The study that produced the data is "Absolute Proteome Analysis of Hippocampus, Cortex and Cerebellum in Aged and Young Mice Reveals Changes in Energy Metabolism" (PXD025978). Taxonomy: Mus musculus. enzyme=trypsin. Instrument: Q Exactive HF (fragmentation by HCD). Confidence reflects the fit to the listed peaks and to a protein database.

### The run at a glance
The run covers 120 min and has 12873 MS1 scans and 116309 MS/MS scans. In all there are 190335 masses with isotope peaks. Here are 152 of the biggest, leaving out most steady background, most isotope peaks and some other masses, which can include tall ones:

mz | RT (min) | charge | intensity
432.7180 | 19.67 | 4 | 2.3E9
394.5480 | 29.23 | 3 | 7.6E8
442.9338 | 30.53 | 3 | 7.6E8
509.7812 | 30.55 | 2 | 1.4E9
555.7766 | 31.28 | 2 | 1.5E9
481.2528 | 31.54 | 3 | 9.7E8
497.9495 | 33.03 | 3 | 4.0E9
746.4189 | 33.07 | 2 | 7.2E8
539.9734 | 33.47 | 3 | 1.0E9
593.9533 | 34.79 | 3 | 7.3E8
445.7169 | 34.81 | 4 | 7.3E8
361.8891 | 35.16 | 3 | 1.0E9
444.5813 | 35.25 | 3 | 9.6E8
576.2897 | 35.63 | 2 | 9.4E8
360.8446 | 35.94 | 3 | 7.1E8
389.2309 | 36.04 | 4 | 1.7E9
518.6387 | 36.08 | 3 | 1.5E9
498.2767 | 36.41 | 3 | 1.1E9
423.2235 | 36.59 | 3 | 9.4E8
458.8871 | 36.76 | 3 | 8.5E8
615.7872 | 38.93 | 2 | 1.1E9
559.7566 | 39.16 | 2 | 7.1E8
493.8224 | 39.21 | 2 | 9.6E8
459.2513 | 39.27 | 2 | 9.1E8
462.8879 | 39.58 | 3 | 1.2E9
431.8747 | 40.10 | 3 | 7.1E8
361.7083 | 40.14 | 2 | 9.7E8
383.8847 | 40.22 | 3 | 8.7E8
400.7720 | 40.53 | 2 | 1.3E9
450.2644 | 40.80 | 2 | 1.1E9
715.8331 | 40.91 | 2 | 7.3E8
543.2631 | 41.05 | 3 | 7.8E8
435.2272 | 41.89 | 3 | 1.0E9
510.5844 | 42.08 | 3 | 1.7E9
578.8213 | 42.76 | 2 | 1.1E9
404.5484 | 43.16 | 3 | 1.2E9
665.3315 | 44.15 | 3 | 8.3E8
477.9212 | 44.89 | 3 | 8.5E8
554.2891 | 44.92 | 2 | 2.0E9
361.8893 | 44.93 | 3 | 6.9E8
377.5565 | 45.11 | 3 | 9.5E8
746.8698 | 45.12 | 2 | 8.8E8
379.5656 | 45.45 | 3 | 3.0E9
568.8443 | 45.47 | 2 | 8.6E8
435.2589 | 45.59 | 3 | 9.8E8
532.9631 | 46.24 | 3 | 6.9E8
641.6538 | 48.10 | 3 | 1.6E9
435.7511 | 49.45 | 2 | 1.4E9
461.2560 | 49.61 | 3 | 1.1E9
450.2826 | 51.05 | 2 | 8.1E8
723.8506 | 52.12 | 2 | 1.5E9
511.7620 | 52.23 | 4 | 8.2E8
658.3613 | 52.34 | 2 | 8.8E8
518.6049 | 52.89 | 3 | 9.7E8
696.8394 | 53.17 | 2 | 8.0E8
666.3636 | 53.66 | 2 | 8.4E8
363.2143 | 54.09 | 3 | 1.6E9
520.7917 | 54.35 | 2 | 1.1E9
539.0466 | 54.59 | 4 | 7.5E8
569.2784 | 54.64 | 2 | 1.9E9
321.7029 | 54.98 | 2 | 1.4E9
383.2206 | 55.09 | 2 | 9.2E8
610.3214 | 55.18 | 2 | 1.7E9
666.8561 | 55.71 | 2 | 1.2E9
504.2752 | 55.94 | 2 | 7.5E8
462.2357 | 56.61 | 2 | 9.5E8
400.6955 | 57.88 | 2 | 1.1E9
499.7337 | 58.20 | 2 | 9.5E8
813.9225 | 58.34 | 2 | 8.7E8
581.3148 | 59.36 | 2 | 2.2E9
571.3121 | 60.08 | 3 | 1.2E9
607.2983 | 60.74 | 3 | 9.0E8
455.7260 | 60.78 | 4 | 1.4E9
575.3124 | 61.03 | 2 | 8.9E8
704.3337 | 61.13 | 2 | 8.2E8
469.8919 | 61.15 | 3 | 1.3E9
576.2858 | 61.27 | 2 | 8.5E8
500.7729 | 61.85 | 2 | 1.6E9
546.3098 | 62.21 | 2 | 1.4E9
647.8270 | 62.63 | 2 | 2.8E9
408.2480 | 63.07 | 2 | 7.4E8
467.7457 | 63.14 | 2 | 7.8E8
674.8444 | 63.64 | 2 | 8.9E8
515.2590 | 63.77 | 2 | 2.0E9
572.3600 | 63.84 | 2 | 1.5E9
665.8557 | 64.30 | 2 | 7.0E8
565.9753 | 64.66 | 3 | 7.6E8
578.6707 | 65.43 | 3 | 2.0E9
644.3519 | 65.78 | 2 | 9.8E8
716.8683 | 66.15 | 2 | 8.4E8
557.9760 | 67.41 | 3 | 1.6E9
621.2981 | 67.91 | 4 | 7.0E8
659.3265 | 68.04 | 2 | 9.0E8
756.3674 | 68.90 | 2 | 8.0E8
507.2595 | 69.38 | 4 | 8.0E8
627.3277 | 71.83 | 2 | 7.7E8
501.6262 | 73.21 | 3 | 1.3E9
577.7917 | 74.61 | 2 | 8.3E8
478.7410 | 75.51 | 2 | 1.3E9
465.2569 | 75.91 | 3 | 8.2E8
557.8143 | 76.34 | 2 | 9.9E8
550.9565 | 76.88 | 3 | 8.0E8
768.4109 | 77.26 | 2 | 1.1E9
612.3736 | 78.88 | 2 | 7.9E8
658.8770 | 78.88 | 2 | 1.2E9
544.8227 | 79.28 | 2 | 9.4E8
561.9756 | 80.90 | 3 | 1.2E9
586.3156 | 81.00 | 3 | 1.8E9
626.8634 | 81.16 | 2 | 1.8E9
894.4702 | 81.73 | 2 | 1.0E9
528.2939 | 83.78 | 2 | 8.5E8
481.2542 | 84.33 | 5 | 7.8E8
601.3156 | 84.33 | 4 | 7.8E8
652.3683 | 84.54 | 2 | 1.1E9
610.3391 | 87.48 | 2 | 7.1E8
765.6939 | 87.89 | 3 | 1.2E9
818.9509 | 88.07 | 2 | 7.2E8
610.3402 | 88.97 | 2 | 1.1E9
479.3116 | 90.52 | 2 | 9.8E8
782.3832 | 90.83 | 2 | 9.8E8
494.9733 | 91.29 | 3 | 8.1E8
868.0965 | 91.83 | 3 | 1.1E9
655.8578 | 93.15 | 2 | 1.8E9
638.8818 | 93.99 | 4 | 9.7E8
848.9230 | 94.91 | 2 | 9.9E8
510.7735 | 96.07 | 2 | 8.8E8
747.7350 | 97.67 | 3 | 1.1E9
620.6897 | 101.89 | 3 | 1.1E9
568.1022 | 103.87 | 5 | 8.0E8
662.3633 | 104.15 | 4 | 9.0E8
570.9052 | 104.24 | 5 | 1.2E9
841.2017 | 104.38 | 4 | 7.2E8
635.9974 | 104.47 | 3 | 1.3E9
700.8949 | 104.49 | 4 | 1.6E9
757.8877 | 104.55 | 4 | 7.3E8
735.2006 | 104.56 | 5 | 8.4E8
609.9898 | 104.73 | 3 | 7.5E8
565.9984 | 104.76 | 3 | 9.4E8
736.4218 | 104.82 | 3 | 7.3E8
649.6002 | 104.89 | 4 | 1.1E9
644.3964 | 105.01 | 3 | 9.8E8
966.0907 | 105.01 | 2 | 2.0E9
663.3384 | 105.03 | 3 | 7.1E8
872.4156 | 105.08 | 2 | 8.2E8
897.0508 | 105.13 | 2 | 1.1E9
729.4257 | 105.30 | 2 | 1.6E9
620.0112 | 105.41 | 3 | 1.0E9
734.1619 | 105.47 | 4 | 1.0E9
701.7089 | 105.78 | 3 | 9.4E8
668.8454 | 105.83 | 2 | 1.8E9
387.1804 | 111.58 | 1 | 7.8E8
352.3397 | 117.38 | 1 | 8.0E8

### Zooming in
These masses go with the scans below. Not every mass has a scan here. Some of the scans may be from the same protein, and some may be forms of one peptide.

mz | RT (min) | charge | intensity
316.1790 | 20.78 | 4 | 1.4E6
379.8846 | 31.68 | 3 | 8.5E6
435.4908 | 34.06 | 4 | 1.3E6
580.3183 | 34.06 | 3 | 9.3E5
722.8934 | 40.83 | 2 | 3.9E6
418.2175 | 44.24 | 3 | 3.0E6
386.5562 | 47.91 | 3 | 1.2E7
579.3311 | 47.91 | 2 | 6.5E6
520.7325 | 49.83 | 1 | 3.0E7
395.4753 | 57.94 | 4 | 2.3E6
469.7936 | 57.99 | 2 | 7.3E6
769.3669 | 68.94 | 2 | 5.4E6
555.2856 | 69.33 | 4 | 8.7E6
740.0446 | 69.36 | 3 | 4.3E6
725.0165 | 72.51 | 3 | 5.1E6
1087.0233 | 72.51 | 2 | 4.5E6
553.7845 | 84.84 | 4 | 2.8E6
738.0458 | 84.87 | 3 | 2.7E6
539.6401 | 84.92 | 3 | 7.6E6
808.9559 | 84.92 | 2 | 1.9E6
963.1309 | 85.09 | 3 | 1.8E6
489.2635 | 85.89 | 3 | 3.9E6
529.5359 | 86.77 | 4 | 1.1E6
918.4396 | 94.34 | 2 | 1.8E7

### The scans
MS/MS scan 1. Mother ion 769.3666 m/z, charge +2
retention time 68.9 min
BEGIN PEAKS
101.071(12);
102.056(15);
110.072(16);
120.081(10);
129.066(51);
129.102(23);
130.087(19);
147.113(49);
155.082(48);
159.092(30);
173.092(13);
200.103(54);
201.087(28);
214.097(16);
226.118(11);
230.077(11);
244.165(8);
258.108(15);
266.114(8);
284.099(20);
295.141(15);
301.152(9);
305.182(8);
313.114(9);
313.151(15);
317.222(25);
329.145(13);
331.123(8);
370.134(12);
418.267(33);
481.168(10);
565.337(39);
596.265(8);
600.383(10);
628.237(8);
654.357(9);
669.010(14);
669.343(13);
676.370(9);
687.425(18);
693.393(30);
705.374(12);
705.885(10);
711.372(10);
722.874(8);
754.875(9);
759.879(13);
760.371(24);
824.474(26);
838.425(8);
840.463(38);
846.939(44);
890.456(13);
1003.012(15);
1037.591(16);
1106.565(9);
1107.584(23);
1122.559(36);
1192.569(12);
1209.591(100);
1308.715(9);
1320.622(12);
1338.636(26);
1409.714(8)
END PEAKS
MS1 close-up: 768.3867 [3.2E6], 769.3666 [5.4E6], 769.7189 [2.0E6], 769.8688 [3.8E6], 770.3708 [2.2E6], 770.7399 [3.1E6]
Assignment: AGAESD[Dehydrated]GQFQFTGIK, probability 0.85
What each peak is: 1209.591 y11, 200.103 b3, 129.066 b2, 147.113 y1, 565.337 y5, 840.463 y7, 1122.559 y10, 418.267 y4, 693.393 y6, 201.087 internal AE, 1338.636 y12, 317.222 y3, 760.371 p-H2O++, 129.102 y1-H2O, 130.087 y1-NH3, 102.056 immonium E, 258.108 internal GAE, 329.145 b4, 173.092 internal AE-CO, 370.134 internal SD[Dehydrated]GQ, 101.071 a2, 1192.569 y11-NH3, 1320.622 y12-H2O, 120.081 immonium F, 676.370 y6-NH3, 301.152 a4

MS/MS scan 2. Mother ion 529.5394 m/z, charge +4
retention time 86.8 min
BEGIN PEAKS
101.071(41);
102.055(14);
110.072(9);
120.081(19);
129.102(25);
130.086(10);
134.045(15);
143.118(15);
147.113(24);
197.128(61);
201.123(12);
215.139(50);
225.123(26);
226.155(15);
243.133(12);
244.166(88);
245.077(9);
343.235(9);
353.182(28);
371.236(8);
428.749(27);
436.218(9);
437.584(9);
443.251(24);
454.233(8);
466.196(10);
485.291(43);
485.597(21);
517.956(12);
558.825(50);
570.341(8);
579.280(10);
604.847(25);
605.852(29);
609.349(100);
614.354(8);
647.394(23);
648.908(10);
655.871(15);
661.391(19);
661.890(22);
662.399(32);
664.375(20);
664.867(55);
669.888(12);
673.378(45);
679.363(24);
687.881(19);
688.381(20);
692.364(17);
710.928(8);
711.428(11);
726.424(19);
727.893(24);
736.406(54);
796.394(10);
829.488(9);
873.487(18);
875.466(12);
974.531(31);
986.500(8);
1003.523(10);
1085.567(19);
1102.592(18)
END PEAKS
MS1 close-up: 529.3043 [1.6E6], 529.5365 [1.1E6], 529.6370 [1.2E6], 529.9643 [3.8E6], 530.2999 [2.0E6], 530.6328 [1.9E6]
Assignment: no peptide assigned

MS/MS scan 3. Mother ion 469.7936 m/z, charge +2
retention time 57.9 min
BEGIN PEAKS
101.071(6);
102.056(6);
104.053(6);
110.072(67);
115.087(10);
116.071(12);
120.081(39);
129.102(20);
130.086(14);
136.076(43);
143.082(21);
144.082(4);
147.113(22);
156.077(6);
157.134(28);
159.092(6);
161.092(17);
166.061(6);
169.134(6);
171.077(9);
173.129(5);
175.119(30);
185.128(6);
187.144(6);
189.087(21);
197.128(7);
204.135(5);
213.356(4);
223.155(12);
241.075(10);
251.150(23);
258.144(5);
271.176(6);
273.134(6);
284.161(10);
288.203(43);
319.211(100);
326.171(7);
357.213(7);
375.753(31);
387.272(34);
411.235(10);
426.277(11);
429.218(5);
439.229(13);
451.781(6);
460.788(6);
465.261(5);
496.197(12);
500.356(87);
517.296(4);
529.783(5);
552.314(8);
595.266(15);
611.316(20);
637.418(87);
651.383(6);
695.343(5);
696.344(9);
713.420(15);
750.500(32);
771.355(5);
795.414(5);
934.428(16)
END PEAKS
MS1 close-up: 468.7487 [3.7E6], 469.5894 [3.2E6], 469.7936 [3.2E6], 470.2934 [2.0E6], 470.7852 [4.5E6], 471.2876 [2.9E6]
Assignment: STLIVHLR, probability 0.80; alternatively STLIHVLR, probability 0.15
What each peak is for the first candidate: 319.211 y5++, 637.418 y5, 110.072 immonium H, 288.203 y2, 750.500 y6, 375.753 y6++, 175.119 y1, 251.150 internal HL, 189.087 b2, 161.092 a2, 223.155 internal HL-CO, 426.277 y7++, 284.161 b3-H2O, 171.077 b2-H2O, 460.788 p-H2O++, 271.176 y2-NH3, 651.383 b6
Probably mixed in: HCPSAVVPVELQK/3 at m/z 469.59, with 147.113 y1, 241.075 b2, 496.197 b5, 517.296 y4, 595.266 b6, 713.420 y6

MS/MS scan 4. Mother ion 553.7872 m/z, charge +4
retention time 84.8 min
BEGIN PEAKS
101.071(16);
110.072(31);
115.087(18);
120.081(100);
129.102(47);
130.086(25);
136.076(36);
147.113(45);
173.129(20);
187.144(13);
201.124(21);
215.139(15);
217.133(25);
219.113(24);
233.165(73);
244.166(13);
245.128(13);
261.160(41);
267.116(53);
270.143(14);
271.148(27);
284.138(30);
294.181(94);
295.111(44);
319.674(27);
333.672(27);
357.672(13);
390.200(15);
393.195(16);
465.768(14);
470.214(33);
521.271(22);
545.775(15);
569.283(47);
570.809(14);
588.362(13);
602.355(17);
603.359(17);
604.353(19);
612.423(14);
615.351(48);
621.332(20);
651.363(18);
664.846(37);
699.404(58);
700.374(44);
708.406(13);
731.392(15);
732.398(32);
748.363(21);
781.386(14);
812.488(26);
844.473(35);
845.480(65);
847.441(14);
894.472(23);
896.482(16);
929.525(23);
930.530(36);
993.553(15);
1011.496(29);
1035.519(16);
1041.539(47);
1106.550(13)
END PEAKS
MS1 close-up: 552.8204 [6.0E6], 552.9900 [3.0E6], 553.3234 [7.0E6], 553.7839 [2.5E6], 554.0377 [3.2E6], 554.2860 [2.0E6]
Assignment: GFHQVPFASTVFIERSDFK, probability 0.99
What each peak is: 120.081 immonium F, 294.181 y2, 129.102 y1-H2O, 569.283 b5, 1041.539 y8, 147.113 y1, 664.846 y11++, 470.214 b4, 110.072 immonium H, 333.672 b6++, 130.086 y1-NH3, 894.472 y7, 521.271 y8++, 621.332 y10++, 101.071 immonium Q, 570.809 y9++, 781.386 y6
Probably mixed in: LFLEIVNEK/2 at m/z 552.82, with 261.160 b2, 390.200 y3, 602.355 y5, 731.392 y6, 844.473 y7

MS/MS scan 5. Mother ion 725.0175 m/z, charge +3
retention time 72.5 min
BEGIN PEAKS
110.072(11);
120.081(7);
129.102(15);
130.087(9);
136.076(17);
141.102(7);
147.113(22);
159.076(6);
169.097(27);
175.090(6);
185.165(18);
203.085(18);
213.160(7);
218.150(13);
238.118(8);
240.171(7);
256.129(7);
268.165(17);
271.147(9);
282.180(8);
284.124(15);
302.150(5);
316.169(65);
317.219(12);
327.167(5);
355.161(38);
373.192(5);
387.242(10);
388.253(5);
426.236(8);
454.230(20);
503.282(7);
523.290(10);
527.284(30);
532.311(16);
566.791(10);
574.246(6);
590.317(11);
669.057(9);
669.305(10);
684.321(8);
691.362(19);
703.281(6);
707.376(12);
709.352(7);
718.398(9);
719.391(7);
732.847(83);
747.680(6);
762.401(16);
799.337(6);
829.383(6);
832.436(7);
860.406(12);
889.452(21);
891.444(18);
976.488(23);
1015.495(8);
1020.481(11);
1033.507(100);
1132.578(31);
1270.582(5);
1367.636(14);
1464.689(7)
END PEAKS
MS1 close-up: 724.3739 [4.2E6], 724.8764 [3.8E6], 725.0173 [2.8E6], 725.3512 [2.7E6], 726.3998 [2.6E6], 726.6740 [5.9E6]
Assignment: DAPAVPSAPPSYEEATSGEGLK, probability 0.99
What each peak is: 732.847 y14++, 355.161 b4, 147.113 y1, 454.230 b5, 691.362 y7, 891.444 y9, 136.076 immonium Y, 268.165 internal PAV, 762.401 y8, 284.124 b3, 129.102 y1-H2O, 1367.636 y13, 860.406 y17++, 317.219 y3, 590.317 y6, 1020.481 y10, 523.290 internal PAVPSA, 130.087 y1-NH3, 426.236 a5, 684.321 y13++, 503.282 y5, 256.129 a3, 709.352 b8, 1464.689 y14, 159.076 a2, 327.167 a4, 1270.582 y12, 373.192 y8-NH3++
Probably mixed in: VCIVGSGNWGSAVAK/2 at m/z 724.37, with 203.085 b2, 218.150 y2, 316.169 b3, 388.253 y4, 532.311 y6, 832.436 y8, 889.452 y9, 976.488 y10, 1033.507 y11, 1132.578 y12

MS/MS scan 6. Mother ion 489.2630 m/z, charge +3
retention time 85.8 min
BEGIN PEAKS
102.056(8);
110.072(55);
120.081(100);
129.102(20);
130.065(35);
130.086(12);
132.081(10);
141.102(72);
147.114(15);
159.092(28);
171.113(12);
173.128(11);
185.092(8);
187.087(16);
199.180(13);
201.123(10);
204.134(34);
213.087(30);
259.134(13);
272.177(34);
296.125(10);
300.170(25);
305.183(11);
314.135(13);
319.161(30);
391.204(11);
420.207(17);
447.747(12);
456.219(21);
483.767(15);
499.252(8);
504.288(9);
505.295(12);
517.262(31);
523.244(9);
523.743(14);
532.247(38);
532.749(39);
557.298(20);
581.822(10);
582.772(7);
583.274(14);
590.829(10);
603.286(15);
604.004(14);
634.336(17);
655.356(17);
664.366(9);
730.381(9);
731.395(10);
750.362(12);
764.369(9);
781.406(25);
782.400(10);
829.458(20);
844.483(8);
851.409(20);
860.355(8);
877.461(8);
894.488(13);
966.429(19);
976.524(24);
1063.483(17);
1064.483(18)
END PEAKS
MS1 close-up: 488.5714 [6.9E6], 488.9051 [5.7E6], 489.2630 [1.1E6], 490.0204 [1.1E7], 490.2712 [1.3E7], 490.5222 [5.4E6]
Assignment: EESLLLFEAMRK, probability 0.99
What each peak is: 120.081 immonium F, 781.406 y6, 129.102 y1-H2O, 634.336 y5, 147.114 y1, 894.488 y7, 447.747 y7++, 505.295 y4, 130.086 y1-NH3, 391.204 y6++, 504.288 y8++, 764.369 y6-NH3, 102.056 a1, 877.461 y7-NH3
Probably mixed in: FPRYAEIVHLTLPDGTK/4 at m/z 490.02, with 305.183 y3, 420.207 y4, 517.262 y5, 731.395 y7, 844.483 y8, 976.524 b8

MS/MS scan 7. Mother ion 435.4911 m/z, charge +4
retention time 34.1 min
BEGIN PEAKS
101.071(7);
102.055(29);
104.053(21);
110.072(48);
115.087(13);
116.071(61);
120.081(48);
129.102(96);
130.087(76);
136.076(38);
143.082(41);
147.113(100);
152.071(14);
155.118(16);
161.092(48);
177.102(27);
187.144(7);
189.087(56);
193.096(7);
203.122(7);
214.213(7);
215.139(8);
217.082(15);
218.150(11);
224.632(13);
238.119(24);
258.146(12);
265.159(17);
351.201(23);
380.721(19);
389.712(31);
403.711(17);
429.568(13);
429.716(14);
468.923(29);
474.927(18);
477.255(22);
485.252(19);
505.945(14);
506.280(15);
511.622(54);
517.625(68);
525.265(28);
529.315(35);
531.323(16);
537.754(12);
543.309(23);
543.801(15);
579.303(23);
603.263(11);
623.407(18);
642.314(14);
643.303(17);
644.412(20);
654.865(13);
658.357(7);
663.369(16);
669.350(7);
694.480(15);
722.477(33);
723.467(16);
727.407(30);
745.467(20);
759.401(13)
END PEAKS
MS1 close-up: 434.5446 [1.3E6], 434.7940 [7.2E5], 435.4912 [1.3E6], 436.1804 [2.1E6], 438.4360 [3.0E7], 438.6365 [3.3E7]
Assignment: STPQVRGMHTIIRDK, probability 0.95
What each peak is: 147.113 y1, 129.102 y1-H2O, 130.087 y1-NH3, 517.625 y13+++, 189.087 b2, 161.092 a2, 110.072 immonium H, 727.407 y12++, 104.053 immonium M, 745.467 y6, 644.412 y5, 663.369 y11++, 531.323 y4, 654.865 y11-NH3++, 258.146 a3, 101.071 immonium Q, 669.350 internal PQVRGM

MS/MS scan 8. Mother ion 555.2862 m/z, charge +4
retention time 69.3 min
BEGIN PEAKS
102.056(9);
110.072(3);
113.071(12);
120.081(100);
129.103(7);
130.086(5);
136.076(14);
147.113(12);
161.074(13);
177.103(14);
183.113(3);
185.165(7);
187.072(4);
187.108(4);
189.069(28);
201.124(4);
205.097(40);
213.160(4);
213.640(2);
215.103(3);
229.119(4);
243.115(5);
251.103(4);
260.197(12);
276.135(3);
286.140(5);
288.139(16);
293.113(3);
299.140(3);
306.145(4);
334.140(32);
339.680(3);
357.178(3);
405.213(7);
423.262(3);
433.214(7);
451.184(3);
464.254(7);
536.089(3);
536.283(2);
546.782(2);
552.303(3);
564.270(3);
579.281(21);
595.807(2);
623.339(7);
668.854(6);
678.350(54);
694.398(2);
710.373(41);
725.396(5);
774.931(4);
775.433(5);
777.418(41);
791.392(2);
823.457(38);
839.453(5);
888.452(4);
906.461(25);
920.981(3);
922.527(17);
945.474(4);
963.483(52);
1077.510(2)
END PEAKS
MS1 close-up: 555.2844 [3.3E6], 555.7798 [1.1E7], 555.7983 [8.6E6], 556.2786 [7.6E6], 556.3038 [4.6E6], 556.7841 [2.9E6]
Assignment: VDYYEVLGVQRHASPEDIK, probability 0.90
What each peak is: 136.076 immonium Y, 260.197 y2, 147.113 y1, 102.056 immonium E, 129.103 y1-H2O, 668.854 y12++, 725.396 y13++, 130.086 y1-NH3, 775.433 y14++ iso1, 839.453 y15++, 774.931 y14++, 187.108 a2, 215.103 b2, 920.981 y16++, 110.072 immonium H

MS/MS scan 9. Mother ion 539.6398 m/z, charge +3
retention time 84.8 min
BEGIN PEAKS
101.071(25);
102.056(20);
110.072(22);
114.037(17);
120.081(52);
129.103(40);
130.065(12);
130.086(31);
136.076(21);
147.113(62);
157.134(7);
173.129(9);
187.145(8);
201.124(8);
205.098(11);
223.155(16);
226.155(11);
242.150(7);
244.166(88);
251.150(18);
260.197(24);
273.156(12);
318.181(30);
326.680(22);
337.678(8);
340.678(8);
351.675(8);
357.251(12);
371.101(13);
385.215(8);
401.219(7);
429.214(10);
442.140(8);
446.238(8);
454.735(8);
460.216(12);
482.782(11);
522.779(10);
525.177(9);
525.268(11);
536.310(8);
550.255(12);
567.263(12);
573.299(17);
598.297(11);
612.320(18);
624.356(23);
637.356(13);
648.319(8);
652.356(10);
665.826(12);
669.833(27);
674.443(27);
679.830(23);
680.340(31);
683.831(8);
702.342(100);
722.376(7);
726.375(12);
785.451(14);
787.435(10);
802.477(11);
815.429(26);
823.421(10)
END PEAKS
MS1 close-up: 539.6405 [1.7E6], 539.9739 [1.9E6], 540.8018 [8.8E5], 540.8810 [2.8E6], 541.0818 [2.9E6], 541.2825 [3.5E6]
Assignment: TSRDIELQGFLIPK, probability 0.99
What each peak is: 702.342 b6, 244.166 y2, 147.113 y1, 120.081 immonium F, 129.103 y1-H2O, 130.086 y1-NH3, 318.181 internal GFL, 815.429 b7, 101.071 immonium Q, 102.056 immonium E, 573.299 b5, 785.451 y7-NH3, 357.251 y3, 460.216 b4, 226.155 y2-H2O, 802.477 y7, 787.435 a7, 351.675 b6++, 446.238 internal LQGF

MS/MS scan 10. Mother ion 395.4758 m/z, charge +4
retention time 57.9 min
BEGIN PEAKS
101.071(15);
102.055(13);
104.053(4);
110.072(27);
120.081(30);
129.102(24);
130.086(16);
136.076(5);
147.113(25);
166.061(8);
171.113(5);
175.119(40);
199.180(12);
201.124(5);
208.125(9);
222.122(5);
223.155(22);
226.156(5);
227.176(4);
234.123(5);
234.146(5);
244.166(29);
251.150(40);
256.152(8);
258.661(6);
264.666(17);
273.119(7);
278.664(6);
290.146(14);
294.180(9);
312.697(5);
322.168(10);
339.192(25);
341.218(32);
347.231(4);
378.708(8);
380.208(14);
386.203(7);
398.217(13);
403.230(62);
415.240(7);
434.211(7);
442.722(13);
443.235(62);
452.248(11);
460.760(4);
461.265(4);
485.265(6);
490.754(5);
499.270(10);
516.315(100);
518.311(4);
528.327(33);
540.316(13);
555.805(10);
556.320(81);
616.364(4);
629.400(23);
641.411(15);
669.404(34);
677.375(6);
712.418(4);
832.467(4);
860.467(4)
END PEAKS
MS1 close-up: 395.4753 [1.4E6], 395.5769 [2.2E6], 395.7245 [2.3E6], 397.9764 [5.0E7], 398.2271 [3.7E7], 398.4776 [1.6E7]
Assignment: HLFENSRLLQPPK, probability 0.99
What each peak is: 251.150 b2, 341.218 y3, 120.081 immonium F, 244.166 y2, 110.072 immonium H, 147.113 y1, 129.102 y1-H2O, 223.155 a2, 130.086 y1-NH3, 101.071 immonium Q, 380.208 b3-H2O, 102.055 immonium E, 398.217 b3, 442.722 b7++, 452.248 y4-NH3, 499.270 b8++, 555.805 b9++, 434.211 b7-NH3++, 171.113 y3++, 226.156 y2-H2O, 490.754 b8-NH3++
Probably mixed in: ARSQLLILDR/3 at m/z 395.58, with 175.119 y1, 290.146 y2, 403.230 y3, 443.235 b4, 516.315 y4, 556.320 b5, 629.400 y5, 669.404 b6

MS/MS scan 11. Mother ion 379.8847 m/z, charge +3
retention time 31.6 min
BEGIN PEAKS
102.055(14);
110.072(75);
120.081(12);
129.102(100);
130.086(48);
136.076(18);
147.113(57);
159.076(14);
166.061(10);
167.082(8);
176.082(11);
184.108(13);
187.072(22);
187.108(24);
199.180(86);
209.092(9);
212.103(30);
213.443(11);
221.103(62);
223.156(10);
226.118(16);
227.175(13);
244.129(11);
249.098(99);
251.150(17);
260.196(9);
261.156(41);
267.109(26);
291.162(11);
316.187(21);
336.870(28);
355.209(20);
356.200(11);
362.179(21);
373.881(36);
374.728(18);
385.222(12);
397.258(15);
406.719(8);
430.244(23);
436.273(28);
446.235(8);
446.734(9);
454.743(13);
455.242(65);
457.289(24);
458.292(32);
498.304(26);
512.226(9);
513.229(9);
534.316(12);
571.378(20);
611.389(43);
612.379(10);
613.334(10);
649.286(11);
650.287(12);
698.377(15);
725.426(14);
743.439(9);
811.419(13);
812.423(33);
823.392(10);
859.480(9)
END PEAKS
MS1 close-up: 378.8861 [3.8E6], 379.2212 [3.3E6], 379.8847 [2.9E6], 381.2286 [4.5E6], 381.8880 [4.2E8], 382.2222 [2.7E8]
Assignment: EHLLRLDNK, probability 0.90
What each peak is: 129.102 y1-H2O, 249.098 b2-H2O, 110.072 immonium H, 147.113 y1, 130.086 y1-NH3, 261.156 y2, 373.881 p-H2O+++, 336.870 y8+++, 436.273 y7++, 498.304 internal LRLD, 267.109 b2, 430.244 b7-H2O++, 316.187 b5-H2O++, 362.179 b3-H2O, 102.055 a1, 385.222 internal RLD, 244.129 y2-NH3, 859.480 b7-H2O

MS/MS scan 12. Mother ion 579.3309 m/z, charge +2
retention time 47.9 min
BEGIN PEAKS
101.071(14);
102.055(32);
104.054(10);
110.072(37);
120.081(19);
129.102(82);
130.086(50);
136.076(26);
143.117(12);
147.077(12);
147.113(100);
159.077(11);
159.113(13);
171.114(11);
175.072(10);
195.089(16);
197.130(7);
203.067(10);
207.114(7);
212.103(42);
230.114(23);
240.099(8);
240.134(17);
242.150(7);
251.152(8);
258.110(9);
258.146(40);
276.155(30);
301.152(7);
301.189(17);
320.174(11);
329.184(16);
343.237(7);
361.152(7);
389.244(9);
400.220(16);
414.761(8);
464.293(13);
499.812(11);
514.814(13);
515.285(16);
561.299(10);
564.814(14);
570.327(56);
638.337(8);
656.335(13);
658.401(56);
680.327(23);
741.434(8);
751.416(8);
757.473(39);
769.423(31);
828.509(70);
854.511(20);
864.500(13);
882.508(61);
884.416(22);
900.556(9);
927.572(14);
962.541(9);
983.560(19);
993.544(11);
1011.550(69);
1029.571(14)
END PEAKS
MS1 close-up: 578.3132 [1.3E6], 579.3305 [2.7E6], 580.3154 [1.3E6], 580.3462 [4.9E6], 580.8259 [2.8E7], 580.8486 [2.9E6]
Assignment: EQIRELLEK, probability 0.99
What each peak is: 147.113 y1, 129.102 y1-H2O, 1011.550 b8, 882.508 b7, 570.327 p-H2O++, 130.086 y1-NH3, 258.146 y2-H2O, 102.055 a1, 769.423 b6, 276.155 y2, 230.114 a2, 854.511 a7, 983.560 a8, 101.071 immonium Q, 656.335 b5, 514.814 y8++, 864.500 b7-H2O, 993.544 b8-H2O, 258.110 b2, 900.556 y7, 389.244 y3, 240.099 b2-H2O, 638.337 b5-H2O, 751.416 b6-H2O, 242.150 internal QI

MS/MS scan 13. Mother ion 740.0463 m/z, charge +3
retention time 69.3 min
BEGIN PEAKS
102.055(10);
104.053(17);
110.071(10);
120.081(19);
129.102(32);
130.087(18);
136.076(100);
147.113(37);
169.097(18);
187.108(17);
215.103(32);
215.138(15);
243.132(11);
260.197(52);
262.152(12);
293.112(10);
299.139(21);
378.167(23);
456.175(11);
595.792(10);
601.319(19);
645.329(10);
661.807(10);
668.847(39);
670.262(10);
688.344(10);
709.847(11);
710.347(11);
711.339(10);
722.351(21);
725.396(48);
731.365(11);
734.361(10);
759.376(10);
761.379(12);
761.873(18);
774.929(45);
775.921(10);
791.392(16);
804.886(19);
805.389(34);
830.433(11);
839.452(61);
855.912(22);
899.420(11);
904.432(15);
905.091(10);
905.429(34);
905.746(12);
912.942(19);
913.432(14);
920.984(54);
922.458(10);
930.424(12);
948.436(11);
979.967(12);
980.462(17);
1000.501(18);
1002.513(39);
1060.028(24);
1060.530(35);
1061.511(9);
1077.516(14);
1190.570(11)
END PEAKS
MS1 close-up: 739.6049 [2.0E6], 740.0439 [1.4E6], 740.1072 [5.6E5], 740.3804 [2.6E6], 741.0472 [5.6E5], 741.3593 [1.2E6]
Same neutral mass as scan 8, at another charge and at about the same time. Shared peaks include that scan's b2, y1, y2, y12++, y13++, y14++, y15++ and y16++.
Assignment: VDYYEVLGVQRHASPEDIK, probability 0.99
What each peak is: 136.076 immonium Y, 839.452 y15++, 920.984 y16++, 260.197 y2, 725.396 y13++, 774.929 y14++, 1002.513 y17++, 668.847 y12++, 147.113 y1, 1060.530 y18++ iso1, 129.102 y1-H2O, 215.103 b2, 1060.028 y18++, 378.167 b3, 601.319 y5, 130.087 y1-NH3, 187.108 a2, 980.462 b17++ iso1, 979.967 b17++, 456.175 internal YYE, 293.112 internal YE, 734.361 p-NH3+++, 110.071 immonium H, 102.055 immonium E, 922.458 b16++

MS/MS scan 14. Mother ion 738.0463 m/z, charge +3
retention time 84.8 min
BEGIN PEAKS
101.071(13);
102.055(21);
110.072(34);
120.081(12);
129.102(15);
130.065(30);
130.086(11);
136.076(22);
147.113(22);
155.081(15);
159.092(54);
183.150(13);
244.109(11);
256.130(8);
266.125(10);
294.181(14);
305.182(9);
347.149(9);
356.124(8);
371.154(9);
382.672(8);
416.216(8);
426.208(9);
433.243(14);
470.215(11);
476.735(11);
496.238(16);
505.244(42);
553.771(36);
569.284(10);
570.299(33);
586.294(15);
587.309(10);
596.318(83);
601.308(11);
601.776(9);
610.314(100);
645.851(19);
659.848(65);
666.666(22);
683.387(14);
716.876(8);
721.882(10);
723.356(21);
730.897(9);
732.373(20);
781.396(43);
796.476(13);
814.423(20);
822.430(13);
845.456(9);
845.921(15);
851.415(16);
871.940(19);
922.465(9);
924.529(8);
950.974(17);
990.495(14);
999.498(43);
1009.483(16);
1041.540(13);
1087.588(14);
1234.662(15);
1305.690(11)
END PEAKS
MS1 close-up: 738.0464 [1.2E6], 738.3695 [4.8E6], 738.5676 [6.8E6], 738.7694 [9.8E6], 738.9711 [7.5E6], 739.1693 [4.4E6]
The same neutral mass as scan 4, in a different charge state and at about the same time. The peaks in common include that scan's b4, b5, y1, y2, y6 and y8.
Assignment: GFHQVPFASTVFIERSDFK, probability 0.90
What each peak is: 781.396 y6, 110.072 immonium H, 147.113 y1, 102.055 immonium E, 732.373 p-NH3+++, 950.974 b17-H2O++, 496.238 y4, 586.294 b11++, 129.102 y1-H2O, 294.181 y2, 822.430 y14++, 1041.540 y8, 101.071 immonium Q, 120.081 immonium F, 470.215 b4, 130.086 y1-NH3, 569.284 b5

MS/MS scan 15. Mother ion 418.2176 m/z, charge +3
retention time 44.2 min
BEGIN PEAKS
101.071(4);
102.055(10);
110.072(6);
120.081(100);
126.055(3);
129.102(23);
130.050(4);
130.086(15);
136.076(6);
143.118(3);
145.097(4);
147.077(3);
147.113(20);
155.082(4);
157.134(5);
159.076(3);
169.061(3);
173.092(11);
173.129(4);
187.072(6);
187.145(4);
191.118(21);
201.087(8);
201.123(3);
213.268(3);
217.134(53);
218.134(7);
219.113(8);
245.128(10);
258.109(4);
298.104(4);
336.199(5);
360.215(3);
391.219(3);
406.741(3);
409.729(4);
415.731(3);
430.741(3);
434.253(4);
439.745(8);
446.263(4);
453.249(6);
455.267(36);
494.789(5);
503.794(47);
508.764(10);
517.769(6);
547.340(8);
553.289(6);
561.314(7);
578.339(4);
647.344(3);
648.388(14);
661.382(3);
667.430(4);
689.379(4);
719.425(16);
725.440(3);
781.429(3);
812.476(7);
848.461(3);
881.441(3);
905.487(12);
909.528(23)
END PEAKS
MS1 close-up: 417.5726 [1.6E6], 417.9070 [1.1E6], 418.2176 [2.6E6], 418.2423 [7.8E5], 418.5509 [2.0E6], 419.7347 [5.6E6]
Assignment: FAEGEATLRMK, probability 0.99
What each peak is: 120.081 immonium F, 129.102 y1-H2O, 191.118 a2, 147.113 y1, 719.425 y6, 130.086 y1-NH3, 648.388 y5, 905.487 y8, 173.092 internal AT, 102.055 immonium E, 508.764 y9-H2O++, 201.087 internal AE, 547.340 y4, 219.113 b2, 453.249 y8++, 517.769 y9++, 553.289 y10++, 187.072 internal EG, 145.097 internal AT-CO, 258.109 internal AEG, 155.082 internal AT-H2O, 434.253 y3, 360.215 y6++, 159.076 internal EG-CO, 848.461 y7, 169.061 internal EG-H2O, 415.731 y7-H2O++

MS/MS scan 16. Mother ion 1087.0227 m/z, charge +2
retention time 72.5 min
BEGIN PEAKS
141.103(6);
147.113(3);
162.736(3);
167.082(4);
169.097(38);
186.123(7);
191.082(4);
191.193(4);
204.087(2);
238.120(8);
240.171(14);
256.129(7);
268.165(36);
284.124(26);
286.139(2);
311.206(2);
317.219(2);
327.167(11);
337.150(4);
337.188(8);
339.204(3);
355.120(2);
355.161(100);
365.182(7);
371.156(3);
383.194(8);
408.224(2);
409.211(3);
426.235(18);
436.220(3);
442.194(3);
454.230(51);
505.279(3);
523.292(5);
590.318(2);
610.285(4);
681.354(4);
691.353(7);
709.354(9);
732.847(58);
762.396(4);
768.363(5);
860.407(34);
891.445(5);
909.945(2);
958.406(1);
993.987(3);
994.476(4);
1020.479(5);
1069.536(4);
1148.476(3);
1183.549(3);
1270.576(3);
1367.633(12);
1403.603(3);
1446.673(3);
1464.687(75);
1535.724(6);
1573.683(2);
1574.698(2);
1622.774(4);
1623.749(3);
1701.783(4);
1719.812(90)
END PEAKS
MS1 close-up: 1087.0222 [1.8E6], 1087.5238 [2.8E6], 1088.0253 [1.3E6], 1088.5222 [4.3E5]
The same neutral mass as scan 5, at another charge and at about the same time. Shared peaks include that scan's y8, y9, y10, y12, y13, y14, y14++ and y17++.
Assignment: DAPAVPSAPPSYEEATSGEGLK, probability 0.99
What each peak is: 355.161 b4, 1719.812 y17, 1464.687 y14, 732.847 y14++, 454.230 b5, 169.097 internal AP, 268.165 internal PAV, 860.407 y17++, 284.124 b3, 426.235 a5, 1367.633 y13, 327.167 a4, 709.354 b8, 691.353 y7, 256.129 a3, 141.103 internal AP-CO, 1535.724 y15, 891.445 y9, 768.363 y15++, 1020.479 y10, 337.150 b4-H2O, 1701.783 y17-H2O, 1622.774 y16, 681.354 a8, 762.396 y8, 1270.576 y12, 339.204 internal APAV, 436.220 b5-H2O, 147.113 y1, 1183.549 y11, 993.987 y20++, 1446.673 y14-H2O, 909.945 y18++, 590.318 y6, 317.219 y3

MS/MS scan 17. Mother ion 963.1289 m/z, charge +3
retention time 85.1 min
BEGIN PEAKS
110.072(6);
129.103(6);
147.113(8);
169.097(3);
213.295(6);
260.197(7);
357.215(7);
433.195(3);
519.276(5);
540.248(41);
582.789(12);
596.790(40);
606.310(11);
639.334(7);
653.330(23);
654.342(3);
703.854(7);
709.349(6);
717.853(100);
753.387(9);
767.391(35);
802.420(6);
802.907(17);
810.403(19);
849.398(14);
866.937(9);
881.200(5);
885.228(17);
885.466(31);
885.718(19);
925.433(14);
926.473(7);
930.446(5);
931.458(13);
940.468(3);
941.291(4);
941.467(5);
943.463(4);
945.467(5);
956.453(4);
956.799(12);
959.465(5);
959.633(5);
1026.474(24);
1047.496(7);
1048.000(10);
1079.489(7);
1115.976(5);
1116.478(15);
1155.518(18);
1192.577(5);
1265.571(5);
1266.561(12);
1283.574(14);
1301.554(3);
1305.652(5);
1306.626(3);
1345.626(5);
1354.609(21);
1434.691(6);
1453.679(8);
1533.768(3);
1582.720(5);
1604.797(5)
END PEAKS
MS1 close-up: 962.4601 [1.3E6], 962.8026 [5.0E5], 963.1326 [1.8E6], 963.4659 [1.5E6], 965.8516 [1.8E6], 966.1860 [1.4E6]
Assignment: NENVDRHVDLLEVAQETDGFSGSDLK, probability 0.99
What each peak is: 717.853 b12++, 540.248 b9++, 596.790 b10++, 767.391 b13++, 1026.474 y10, 653.330 b11++, 1354.609 y13, 810.403 y8, 1155.518 y11, 802.907 b14++, 1283.574 y12, 925.433 y9, 931.458 b16++, 1266.561 y12-NH3, 606.310 y6, 753.387 y7, 866.937 b15++, 1453.679 y14, 147.113 y1, 1079.489 b9, 357.215 y3-H2O, 260.197 y2, 1434.691 b12, 129.103 y1-H2O, 709.349 b12-NH3++, 110.072 immonium H, 1305.652 b11, 519.276 y5, 1582.720 y15, 1192.577 b10, 1265.571 y12-H2O, 1604.797 b14, 433.195 b7++, 1533.768 b13

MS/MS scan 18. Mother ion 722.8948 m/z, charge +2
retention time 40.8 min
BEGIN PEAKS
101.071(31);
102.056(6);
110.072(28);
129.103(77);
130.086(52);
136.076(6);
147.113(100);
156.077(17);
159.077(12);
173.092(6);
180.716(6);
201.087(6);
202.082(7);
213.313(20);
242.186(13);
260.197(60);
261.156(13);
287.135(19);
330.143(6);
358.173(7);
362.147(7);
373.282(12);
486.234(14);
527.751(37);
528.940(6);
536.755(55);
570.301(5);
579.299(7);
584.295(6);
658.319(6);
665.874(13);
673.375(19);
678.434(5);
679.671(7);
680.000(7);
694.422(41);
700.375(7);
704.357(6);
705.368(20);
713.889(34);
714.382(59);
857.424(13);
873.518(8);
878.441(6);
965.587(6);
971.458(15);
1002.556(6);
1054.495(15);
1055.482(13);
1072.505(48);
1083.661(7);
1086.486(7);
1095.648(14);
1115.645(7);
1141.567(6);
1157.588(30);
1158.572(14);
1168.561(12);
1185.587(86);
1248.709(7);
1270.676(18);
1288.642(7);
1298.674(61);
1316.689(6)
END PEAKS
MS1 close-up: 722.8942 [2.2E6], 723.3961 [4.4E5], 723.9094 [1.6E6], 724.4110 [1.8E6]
Assignment: NSQLERENTLLK, probability 0.99
What each peak is: 147.113 y1, 1185.587 b10, 129.103 y1-H2O, 1298.674 b11, 260.197 y2, 714.382 p-NH3++, 536.755 b9++, 130.086 y1-NH3, 1072.505 b9, 527.751 b9-H2O++, 713.889 p-H2O++, 101.071 immonium Q, 1157.588 a10, 1270.676 a11, 1054.495 b9-H2O, 971.458 b8, 486.234 b8++, 242.186 y2-H2O, 665.874 y11++, 857.424 b7, 1055.482 b9-NH3, 1168.561 b10-NH3, 373.282 y3, 873.518 y7, 1115.645 y9, 202.082 b2, 584.295 b10-H2O++, 1002.556 y8, 102.056 immonium E, 330.143 b3

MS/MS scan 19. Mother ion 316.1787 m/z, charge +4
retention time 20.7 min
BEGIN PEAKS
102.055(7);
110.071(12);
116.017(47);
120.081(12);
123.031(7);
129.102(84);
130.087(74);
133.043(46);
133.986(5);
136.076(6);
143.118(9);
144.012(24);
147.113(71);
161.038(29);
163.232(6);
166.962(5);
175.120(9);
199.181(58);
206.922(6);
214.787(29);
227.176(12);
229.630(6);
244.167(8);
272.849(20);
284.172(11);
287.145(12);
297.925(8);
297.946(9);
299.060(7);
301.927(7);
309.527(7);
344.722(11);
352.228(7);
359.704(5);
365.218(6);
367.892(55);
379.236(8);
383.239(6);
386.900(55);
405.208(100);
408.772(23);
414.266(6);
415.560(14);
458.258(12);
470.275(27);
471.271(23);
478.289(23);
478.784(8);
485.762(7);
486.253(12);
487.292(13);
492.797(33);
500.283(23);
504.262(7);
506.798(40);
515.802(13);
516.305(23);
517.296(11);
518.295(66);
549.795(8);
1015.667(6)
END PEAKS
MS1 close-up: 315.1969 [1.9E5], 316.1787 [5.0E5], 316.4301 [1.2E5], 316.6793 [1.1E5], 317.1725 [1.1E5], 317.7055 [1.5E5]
Assignment: no peptide assigned

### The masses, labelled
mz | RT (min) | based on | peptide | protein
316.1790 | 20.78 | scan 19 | no label | -
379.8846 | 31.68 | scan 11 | EHLLRLDNK | Dnajb6
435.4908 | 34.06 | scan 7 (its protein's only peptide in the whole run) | STPQVRGMHTIIRDK | Uckl1 (rests on one peptide)
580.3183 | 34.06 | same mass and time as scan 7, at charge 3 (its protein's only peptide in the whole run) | STPQVRGMHTIIRDK | Uckl1 (rests on one peptide)
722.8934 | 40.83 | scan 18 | NSQLERENTLLK | Tsc22d3
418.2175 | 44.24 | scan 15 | FAEGEATLRMK | Qars1
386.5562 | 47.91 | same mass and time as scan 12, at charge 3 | EQIRELLEK | Tsc22d3
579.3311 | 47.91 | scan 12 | EQIRELLEK | Tsc22d3
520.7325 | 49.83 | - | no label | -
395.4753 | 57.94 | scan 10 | HLFENSRLLQPPK | Atad1
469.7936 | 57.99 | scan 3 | STLIVHLR (uncertain) | Zfp334, if the peptide is right
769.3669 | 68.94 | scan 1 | AGAESD[Dehydrated]GQFQFTGIK | Atp5mk
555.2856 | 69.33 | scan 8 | VDYYEVLGVQRHASPEDIK | Dnajb6 (or a close relative)
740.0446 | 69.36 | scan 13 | VDYYEVLGVQRHASPEDIK | Dnajb6 (or a close relative)
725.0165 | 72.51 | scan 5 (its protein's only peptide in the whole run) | DAPAVPSAPPSYEEATSGEGLK | Faim2 (rests on one peptide)
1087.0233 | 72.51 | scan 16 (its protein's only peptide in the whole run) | DAPAVPSAPPSYEEATSGEGLK | Faim2 (rests on one peptide)
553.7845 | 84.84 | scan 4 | GFHQVPFASTVFIERSDFK | Qars1
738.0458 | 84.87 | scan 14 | GFHQVPFASTVFIERSDFK | Qars1
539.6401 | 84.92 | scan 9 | TSRDIELQGFLIPK | Cyp2d22
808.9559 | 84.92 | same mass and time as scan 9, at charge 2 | TSRDIELQGFLIPK | Cyp2d22
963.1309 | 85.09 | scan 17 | NENVDRHVDLLEVAQETDGFSGSDLK | Atad1
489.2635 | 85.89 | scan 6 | EESLLLFEAMRK | Qars1
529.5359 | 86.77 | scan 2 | no label | -
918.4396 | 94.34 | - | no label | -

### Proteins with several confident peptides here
- Scans 4, 6, 14 and 15: 3 peptides of Glutamine--tRNA ligase (Qars1, Q8BML9). These scans cover residues 381-392, 395-405 and 602-620 of its 775 residues.
- Scans 8, 11 and 13: 2 peptides of Isoform B of DnaJ homolog subfamily B member 6 (Dnajb6, O54946-2). These scans cover residues 2-20 and 234-242 of its 242 residues. 1 of the peptides could also come from a close relative.
- Scans 10 and 17: 2 peptides of Outer mitochondrial transmembrane helix translocase (Atad1, Q9D5T0). These scans cover residues 115-127 and 275-300 of its 361 residues.
- Scans 12 and 18: 2 peptides of TSC22 domain family protein 3 (Tsc22d3, Q9Z2S7). These scans cover residues 78-98 of its 137 residues.